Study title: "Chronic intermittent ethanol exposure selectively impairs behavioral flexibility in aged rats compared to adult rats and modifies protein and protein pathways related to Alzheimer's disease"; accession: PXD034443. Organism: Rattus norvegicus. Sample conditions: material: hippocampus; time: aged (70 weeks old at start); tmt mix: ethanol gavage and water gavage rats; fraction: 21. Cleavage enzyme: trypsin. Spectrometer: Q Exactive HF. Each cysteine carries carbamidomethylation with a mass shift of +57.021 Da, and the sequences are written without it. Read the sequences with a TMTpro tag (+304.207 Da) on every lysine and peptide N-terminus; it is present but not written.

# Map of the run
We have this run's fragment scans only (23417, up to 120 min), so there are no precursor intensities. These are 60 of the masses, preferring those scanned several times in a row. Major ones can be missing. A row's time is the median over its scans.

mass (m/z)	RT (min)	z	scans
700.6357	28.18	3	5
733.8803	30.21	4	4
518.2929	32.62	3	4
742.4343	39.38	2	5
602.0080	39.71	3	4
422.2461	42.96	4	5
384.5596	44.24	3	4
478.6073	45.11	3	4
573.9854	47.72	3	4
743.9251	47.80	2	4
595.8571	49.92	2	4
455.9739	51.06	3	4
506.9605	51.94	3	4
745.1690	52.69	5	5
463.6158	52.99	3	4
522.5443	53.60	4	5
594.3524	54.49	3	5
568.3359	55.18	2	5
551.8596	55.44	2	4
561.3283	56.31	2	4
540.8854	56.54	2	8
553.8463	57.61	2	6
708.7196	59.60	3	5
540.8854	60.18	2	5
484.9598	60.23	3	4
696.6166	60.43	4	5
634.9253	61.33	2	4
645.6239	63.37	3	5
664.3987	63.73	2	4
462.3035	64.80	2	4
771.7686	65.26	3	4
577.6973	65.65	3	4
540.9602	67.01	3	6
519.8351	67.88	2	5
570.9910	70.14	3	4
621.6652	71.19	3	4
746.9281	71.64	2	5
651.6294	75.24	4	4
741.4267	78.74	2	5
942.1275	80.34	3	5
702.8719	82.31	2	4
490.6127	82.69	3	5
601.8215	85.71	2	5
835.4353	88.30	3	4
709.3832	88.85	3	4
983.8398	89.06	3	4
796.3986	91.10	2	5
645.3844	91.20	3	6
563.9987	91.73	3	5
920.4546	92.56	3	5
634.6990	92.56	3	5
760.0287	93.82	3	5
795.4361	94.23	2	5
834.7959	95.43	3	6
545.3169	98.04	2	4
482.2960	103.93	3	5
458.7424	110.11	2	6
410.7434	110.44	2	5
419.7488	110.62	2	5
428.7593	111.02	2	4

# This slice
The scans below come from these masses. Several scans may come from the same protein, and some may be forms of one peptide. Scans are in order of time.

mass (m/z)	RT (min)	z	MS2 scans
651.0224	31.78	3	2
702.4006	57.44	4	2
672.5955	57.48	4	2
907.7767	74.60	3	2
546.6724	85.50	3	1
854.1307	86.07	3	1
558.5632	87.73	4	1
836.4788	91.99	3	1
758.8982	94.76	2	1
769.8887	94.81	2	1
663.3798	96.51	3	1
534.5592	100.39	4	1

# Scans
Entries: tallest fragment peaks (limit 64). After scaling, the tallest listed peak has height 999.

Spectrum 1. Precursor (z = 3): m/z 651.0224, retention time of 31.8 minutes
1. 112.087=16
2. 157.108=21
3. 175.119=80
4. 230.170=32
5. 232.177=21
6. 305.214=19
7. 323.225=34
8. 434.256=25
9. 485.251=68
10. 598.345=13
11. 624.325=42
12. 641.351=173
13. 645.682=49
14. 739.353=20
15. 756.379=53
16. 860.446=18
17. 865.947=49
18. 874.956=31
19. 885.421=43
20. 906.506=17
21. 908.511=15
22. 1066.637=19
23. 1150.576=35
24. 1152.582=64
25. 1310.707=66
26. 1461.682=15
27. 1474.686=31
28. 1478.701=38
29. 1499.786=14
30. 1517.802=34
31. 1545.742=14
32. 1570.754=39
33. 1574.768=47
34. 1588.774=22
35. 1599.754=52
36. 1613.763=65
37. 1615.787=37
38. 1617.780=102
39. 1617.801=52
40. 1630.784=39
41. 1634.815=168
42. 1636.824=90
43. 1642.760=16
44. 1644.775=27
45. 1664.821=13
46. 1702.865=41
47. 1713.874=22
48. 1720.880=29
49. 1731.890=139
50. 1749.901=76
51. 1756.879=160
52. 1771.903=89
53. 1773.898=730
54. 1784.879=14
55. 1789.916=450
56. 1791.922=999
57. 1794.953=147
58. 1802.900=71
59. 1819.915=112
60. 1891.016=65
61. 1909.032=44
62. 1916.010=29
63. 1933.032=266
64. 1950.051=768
Hits:
#1 EKAEEDRYFR - probable
Source protein: ATPase inhibitor, mitochondrial (Atp5if1, Q03344)
Matched peaks:
  112.087 R-NH3 immonium
  157.108 y1-H2O
  175.119 y1
  305.214 cleaved tag
  434.256 b1
  485.251 y3
  598.345 b5(2+)
  624.325 y4-NH3
  641.351 y4
  739.353 y5-NH3
  756.379 y5
  885.421 y6
  1066.637 b4
  1310.707 b6
  1499.786 y9-H2O
  1517.802 y9

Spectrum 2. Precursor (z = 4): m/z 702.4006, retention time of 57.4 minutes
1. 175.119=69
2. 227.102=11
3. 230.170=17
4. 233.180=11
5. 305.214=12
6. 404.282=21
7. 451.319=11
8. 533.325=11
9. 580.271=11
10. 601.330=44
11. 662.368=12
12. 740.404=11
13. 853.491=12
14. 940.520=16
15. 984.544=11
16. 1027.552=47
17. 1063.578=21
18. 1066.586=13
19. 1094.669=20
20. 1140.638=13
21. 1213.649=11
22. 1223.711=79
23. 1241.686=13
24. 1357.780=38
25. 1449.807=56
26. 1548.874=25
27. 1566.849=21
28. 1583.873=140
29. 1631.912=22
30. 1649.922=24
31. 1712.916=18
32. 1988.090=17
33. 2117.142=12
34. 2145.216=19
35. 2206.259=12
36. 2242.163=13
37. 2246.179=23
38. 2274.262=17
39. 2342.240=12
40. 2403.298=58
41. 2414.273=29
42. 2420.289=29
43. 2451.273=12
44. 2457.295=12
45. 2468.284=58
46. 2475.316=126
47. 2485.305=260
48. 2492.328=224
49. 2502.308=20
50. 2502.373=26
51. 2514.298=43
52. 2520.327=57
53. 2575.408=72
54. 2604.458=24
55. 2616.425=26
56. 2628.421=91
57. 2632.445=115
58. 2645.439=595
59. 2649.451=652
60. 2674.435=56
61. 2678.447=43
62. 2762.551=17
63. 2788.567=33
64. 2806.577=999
Hits:
#1 VEEKEPEVTISSIRPISER - secure
Source protein: ADP-ribosylation factor GTPase-activating protein 2 (Arfgap2, Q3MID3)
Matched peaks:
  175.119 y1
  305.214 cleaved tag
  404.282 b1
  533.325 b2
  601.330 y5
  662.368 b3
  740.404 y6-NH3
  853.491 y7-NH3
  940.520 y8-NH3
  1027.552 y9-NH3
  1094.669 b4
  1140.638 y10-NH3
  1223.711 b5
  1241.686 y11-NH3
  1357.780 y12
  1449.807 b7
  1548.874 b8
  1566.849 y14-NH3
  1583.873 y14
  1631.912 b9-H2O
  1649.922 b9
  1712.916 y15
  2145.216 y16
  2206.259 b14
  2274.262 y17
  2403.298 y18
  2604.458 a18
  2632.445 b18
  2806.577 parent

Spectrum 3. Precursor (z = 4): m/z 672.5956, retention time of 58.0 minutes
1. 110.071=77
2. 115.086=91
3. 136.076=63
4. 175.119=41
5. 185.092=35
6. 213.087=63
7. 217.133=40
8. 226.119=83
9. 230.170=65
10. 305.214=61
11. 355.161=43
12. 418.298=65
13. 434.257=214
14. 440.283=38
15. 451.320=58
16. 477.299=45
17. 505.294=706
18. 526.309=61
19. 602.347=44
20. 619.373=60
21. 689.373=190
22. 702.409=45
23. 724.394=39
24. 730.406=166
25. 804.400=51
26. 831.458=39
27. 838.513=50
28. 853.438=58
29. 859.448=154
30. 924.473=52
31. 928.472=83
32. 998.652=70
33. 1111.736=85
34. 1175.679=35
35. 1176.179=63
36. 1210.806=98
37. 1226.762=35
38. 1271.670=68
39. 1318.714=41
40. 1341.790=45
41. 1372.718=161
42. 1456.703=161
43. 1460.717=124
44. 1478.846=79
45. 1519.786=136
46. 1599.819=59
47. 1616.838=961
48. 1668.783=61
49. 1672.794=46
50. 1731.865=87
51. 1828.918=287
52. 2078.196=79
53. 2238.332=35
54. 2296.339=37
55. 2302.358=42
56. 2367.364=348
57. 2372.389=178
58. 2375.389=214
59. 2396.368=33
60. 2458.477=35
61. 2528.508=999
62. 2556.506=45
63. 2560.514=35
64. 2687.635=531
Hits: unidentified

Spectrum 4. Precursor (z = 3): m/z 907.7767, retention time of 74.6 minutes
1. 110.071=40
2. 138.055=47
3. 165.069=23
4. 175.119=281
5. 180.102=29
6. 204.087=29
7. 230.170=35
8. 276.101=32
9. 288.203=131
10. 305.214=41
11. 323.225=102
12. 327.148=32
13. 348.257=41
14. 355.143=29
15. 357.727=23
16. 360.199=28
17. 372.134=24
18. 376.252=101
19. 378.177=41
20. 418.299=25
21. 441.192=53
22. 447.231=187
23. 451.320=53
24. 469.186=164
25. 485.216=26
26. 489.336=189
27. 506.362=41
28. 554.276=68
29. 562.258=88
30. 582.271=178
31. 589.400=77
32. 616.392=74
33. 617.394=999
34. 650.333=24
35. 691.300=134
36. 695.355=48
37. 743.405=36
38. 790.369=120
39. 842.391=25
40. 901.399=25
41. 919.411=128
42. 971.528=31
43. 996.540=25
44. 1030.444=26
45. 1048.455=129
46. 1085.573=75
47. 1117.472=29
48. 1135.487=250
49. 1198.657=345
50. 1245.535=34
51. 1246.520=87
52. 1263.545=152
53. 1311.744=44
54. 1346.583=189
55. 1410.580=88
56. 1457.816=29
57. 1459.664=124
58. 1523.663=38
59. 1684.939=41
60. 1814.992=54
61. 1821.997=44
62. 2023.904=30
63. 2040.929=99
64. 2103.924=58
Hits:
#1 ALQPPCNLLM[Oxidation]QSEEVEDSGGAR - secure
Source protein: Long-chain-fatty-acid--CoA ligase 6 (Acsl6, P33124)
Matched peaks:
  175.119 y1
  276.101 internal M[Oxidation]Q
  305.214 cleaved tag
  348.257 a1
  355.143 internal PPC
  360.199 y4
  372.134 internal PCN
  376.252 b1
  447.231 y5
  469.186 internal PPCN
  485.216 internal PCNL
  489.336 b2
  562.258 y6
  582.271 internal PPCNL
  589.400 a3
  617.394 b3
  691.300 y7
  695.355 internal PPCNLL
  790.369 y8
  901.399 y9-H2O
  919.411 y9
  971.528 b6
  1030.444 y10-H2O
  1048.455 y10
  1085.573 b7
  1117.472 y11-H2O
  1135.487 y11
  1198.657 b8
  1245.535 y12-H2O
  1246.520 y12-NH3
  1263.545 y12
  1311.744 b9
  1346.583 y13-CH4SO
  1410.580 y13
  1459.664 y14-CH4SO
  1523.663 y14
  2040.929 y19-CH4SO

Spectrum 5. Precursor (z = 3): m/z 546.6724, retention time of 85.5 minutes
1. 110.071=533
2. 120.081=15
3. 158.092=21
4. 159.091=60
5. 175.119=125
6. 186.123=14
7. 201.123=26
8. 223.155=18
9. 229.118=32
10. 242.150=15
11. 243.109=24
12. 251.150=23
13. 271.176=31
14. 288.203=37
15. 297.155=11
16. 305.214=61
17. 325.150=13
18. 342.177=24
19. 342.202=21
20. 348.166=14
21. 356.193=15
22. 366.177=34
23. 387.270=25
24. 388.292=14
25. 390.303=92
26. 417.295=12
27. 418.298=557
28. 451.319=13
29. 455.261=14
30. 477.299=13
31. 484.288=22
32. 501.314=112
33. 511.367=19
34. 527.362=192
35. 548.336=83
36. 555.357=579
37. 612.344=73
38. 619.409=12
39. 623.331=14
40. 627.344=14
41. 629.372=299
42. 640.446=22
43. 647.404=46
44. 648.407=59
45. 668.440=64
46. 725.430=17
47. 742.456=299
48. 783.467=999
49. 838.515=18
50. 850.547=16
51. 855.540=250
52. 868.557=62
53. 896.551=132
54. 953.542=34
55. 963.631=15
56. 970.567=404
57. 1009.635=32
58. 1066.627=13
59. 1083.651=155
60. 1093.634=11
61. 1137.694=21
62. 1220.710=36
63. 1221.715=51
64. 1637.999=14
Hits:
#1 LHLDLLQNVLR - secure
Source protein: Multidrug resistance-associated protein 1 (Abcc1, Q8CG09)
Matched peaks:
  110.071 H immonium
  158.092 y1-NH3
  175.119 y1
  201.123 internal LD-CO
  223.155 internal HL-CO
  229.118 internal LD
  242.150 internal LQ
  243.109 internal QN
  251.150 internal HL
  271.176 y2-NH3
  288.203 y2
  305.214 cleaved tag
  342.177 internal QNV
  342.202 internal LDL
  356.193 internal LQN
  366.177 internal HLD
  387.270 y3
  390.303 a1
  418.298 b1
  455.261 internal LQNV
  484.288 y4-NH3
  501.314 y4
  527.362 a2
  555.357 b2
  612.344 y5-NH3
  629.372 y5
  640.446 a3
  668.440 b3
  725.430 y6-NH3
  742.456 y6
  783.467 b4
  838.515 y7-NH3
  855.540 y7
  868.557 a5
  896.551 b5
  953.542 y8-NH3
  970.567 y8
  1009.635 b6
  1066.627 y9-NH3
  1083.651 y9
  1137.694 b7
  1220.710 y10
  1221.715 y10 13C
  1637.999 parent

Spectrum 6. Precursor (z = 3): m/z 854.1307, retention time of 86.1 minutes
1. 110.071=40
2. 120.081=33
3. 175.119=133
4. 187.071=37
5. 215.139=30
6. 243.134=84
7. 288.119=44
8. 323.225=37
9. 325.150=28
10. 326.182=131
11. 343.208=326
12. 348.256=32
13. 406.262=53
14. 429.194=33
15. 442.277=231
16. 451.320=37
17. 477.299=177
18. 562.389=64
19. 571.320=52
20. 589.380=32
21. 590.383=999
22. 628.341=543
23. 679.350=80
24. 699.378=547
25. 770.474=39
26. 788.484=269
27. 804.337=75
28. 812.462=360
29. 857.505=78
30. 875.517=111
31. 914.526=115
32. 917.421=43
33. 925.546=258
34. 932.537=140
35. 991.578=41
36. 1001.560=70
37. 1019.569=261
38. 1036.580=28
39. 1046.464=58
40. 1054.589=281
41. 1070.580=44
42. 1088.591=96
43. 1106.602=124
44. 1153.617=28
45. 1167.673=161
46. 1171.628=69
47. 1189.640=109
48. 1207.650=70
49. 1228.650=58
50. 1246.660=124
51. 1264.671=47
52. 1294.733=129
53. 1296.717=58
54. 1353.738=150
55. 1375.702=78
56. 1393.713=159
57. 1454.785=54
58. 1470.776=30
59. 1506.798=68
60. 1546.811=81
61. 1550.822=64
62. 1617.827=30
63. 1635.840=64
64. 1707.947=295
Hits:
#1 TALPTSGSSTGELELLAGEVPAR - secure
Source protein: Epsin-1 (Epn1, O88339)
Matched peaks:
  175.119 y1
  187.071 internal GE
  215.139 internal EL-CO
  243.134 internal EL
  288.119 internal TGE
  326.182 y3-NH3
  343.208 y3
  406.262 b1
  442.277 y4
  477.299 b2
  562.389 a3
  571.320 y5
  590.383 b3
  628.341 y6
  699.378 y7
  770.474 b5-H2O
  788.484 b5
  812.462 y8
  857.505 b6-H2O
  875.517 b6
  914.526 b7-H2O
  925.546 y9
  932.537 b7
  991.578 a8
  1001.560 b8-H2O
  1019.569 b8
  1036.580 y10-H2O
  1054.589 y10
  1088.591 b9-H2O
  1106.602 b9
  1167.673 y11
  1189.640 b10-H2O
  1207.650 b10
  1246.660 b11-H2O
  1264.671 b11
  1296.717 y12
  1353.738 y13
  1375.702 b12-H2O
  1393.713 b12
  1454.785 y14
  1506.798 b13
  1617.827 b14-H2O
  1635.840 b14

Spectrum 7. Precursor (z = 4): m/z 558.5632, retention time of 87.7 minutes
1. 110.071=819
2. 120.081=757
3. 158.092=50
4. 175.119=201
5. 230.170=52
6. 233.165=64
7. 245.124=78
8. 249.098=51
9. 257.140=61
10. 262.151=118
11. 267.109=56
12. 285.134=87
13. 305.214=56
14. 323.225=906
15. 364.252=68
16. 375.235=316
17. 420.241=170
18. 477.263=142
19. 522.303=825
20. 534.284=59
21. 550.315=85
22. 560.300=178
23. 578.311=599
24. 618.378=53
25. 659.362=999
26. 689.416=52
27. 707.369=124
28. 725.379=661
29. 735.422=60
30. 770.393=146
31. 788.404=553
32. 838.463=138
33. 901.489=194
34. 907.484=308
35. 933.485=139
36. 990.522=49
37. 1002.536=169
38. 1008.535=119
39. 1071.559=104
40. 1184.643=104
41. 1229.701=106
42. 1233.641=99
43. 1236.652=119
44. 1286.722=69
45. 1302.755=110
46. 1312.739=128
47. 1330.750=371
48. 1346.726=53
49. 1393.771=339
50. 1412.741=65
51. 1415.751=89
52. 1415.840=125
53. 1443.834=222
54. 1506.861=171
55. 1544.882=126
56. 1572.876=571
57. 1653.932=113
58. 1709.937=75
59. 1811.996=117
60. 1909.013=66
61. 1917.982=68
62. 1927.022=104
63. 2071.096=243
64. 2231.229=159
Hits: unknown

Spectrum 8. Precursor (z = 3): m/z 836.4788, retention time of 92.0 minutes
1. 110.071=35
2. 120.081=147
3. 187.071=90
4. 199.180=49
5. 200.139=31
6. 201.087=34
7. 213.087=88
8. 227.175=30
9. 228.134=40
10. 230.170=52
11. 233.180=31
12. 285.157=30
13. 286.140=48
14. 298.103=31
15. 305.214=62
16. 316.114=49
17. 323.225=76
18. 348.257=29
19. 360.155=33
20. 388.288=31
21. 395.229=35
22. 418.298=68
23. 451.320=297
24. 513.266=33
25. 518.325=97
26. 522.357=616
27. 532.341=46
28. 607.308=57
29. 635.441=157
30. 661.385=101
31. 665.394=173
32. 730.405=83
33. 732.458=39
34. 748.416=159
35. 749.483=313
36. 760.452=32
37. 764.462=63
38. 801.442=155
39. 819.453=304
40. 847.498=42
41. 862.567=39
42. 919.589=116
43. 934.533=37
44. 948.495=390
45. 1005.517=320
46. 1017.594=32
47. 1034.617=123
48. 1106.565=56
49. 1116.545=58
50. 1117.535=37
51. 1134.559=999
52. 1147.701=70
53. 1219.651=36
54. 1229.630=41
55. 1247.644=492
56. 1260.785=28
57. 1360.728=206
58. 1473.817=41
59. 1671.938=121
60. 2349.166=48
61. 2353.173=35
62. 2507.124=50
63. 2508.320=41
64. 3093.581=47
Hits:
#1 INESAEGEIIIDGINIAK - secure
Source protein: Multidrug resistance-associated protein 1 (Abcc1, Q8CG09)
Matched peaks:
  187.071 internal EG
  199.180 internal II-CO
  200.139 internal IN-CO
  201.087 internal AE
  227.175 internal II
  228.134 internal IN
  285.157 internal GIN
  286.140 internal IDG
  298.103 internal EGE-H2O
  305.214 cleaved tag
  316.114 internal EGE
  418.298 b1
  451.320 y1
  522.357 y2
  532.341 b2
  635.441 y3
  661.385 b3
  730.405 b4-H2O
  732.458 y4-NH3
  748.416 b4
  749.483 y4
  801.442 b5-H2O
  819.453 b5
  862.567 y5
  919.589 y6
  948.495 b6
  1005.517 b7
  1017.594 y7-NH3
  1034.617 y7
  1106.565 a8
  1116.545 b8-H2O
  1117.535 b8-NH3
  1134.559 b8
  1147.701 y8
  1219.651 a9
  1229.630 b9-H2O
  1247.644 b9
  1260.785 y9
  1360.728 b10
  1473.817 b11
  1671.938 y13-NH3

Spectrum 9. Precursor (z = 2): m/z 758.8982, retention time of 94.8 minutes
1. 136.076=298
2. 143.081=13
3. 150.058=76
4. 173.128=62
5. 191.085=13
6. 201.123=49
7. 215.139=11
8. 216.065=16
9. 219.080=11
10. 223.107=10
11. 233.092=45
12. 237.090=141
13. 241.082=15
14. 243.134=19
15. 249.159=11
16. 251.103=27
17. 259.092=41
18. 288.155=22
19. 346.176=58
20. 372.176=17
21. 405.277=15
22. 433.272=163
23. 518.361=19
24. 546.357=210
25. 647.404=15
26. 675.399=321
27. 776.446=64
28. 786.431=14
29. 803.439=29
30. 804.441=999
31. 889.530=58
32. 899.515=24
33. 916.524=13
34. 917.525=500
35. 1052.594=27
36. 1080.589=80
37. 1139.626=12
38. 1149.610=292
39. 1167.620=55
Hits:
#1 QIEELYSISM - secure
Source protein: Long-chain-fatty-acid--CoA ligase 6 (Acsl6, P33124)
Matched peaks:
  136.076 Y immonium
  150.058 y1
  173.128 internal SI-CO
  201.123 internal SI
  215.139 internal IE-CO
  219.080 y2-H2O
  223.107 internal YS-CO
  233.092 internal YS-H2O
  237.090 y2
  241.082 internal EE-H2O
  243.134 internal IE
  251.103 internal YS
  259.092 internal EE
  288.155 internal SIS
  372.176 internal IEE
  405.277 a1
  433.272 b1
  518.361 a2
  546.357 b2
  647.404 a3
  675.399 b3
  776.446 a4
  786.431 b4-H2O
  804.441 b4
  889.530 a5
  899.515 b5-H2O
  917.525 b5
  1052.594 a6
  1080.589 b6
  1139.626 a7
  1149.610 b7-H2O
  1167.620 b7

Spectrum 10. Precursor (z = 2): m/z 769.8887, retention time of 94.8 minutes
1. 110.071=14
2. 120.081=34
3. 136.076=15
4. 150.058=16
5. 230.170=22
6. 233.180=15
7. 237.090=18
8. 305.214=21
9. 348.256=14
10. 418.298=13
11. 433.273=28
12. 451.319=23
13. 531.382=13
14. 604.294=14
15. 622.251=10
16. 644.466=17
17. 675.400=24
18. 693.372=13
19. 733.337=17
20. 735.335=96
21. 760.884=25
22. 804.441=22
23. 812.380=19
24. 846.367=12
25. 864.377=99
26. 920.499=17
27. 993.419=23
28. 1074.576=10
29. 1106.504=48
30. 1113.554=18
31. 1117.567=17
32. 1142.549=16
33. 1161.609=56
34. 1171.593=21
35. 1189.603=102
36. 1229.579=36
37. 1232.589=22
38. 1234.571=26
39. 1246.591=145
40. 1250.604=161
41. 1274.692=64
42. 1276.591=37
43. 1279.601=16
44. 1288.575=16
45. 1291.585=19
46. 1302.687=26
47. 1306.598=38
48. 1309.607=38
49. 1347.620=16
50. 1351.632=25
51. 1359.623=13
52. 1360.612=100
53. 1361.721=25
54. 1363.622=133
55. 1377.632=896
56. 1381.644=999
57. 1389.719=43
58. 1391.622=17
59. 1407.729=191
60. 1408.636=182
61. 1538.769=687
Hits: unknown

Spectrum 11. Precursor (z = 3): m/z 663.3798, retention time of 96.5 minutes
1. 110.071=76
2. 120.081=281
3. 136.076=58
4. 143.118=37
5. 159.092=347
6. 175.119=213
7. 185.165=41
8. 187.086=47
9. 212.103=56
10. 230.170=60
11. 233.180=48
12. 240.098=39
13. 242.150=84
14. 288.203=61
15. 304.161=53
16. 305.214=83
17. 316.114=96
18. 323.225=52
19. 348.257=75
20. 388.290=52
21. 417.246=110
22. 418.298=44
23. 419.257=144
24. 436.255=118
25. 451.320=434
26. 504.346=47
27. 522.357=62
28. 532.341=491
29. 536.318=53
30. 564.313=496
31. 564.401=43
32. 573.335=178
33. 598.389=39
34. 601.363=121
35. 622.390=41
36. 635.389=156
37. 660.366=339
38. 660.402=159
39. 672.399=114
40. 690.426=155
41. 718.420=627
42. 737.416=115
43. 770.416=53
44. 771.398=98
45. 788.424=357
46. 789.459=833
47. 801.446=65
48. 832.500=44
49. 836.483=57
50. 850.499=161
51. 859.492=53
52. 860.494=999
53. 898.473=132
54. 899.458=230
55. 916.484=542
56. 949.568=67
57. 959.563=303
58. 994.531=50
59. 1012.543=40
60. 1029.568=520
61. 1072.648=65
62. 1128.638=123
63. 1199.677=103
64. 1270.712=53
Hits:
#1 NLWAAVLQQSGVLER - secure
Source protein: Peroxisomal acyl-coenzyme A oxidase 3 (Acox3, Q63448)
Matched peaks:
  159.092 W immonium
  175.119 y1
  242.150 internal LQ
  304.161 y2
  305.214 cleaved tag
  417.246 y3
  419.257 b1
  504.346 a2
  532.341 b2
  573.335 y5
  660.366 y6
  690.426 a3
  718.420 b3
  770.416 y7-H2O
  771.398 y7-NH3
  788.424 y7
  789.459 b4
  832.500 a5
  860.494 b5
  898.473 y8-H2O
  899.458 y8-NH3
  916.484 y8
  959.563 b6
  1012.543 y9-NH3
  1029.568 y9
  1072.648 b7
  1128.638 y10
  1199.677 y11
  1270.712 y12

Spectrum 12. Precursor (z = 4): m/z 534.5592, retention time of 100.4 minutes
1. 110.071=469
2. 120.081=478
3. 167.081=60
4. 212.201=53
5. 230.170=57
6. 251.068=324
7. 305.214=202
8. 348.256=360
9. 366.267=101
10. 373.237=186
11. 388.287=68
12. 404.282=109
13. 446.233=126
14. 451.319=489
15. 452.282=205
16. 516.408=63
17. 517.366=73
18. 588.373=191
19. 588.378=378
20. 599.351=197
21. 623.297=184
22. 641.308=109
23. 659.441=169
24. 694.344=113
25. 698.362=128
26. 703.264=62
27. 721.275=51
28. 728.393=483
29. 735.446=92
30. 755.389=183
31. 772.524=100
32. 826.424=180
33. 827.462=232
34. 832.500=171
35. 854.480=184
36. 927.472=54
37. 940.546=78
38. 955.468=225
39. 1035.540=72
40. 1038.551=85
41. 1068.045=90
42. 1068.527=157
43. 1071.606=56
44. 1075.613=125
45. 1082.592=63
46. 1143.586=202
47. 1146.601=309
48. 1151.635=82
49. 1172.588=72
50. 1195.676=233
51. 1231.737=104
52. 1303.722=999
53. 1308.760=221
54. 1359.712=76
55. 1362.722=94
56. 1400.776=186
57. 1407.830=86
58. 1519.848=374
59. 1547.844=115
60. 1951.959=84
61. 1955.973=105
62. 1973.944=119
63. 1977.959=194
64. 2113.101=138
Hits:
#1 FFEVILIDPFHK with a sodium ion in place of a proton (+21.982 Da) (unlocalised) - probable
Source protein: Large ribosomal subunit protein eL15 (Rpl15, P61314)
Matched peaks:
  110.071 H immonium
  120.081 F immonium
  305.214 cleaved tag
  451.319 y1
  452.282 b1
  588.378 y2
  599.351 b2
  728.393 b3
  735.446 y3
  827.462 b4
  832.500 y4
  940.546 b5
  1082.592 y6
  1195.676 y7
  1303.722 b8
  1308.760 y8
  1400.776 b9
  1407.830 y9
  1519.848 y10-NH3
  1547.844 b10

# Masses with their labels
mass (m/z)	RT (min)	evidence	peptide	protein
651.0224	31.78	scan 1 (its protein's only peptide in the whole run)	EKAEEDRYFR	Atp5if1 (rests on one peptide)
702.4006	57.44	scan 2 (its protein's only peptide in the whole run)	VEEKEPEVTISSIRPISER	Arfgap2 (rests on one peptide)
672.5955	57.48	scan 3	unknown	-
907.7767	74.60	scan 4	ALQPPCNLLM[Oxidation]QSEEVEDSGGAR	Acsl6
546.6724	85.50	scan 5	LHLDLLQNVLR	Abcc1
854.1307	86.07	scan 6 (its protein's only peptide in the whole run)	TALPTSGSSTGELELLAGEVPAR	Epn1 (rests on one peptide)
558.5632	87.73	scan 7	unknown	-
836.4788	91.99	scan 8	INESAEGEIIIDGINIAK	Abcc1
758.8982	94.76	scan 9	QIEELYSISM	Acsl6
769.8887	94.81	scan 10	unknown	-
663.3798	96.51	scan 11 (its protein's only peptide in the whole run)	NLWAAVLQQSGVLER	Acox3 (rests on one peptide)
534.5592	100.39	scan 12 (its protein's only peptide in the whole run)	FFEVILIDPFHK and a sodium ion in place of a proton (+21.982 Da), position not fixed by the fragments	Rpl15 (rests on one peptide)

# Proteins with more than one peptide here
- Scans 4 and 9: 2 peptides of Long-chain-fatty-acid--CoA ligase 6 (Acsl6, P33124). These scans cover residues 50-71 and 688-697 of its 697 residues.
- Scans 5 and 8: 2 peptides of Multidrug resistance-associated protein 1 (Abcc1, Q8CG09). These scans cover residues 1049-1059 and 1344-1361 of its 1532 residues.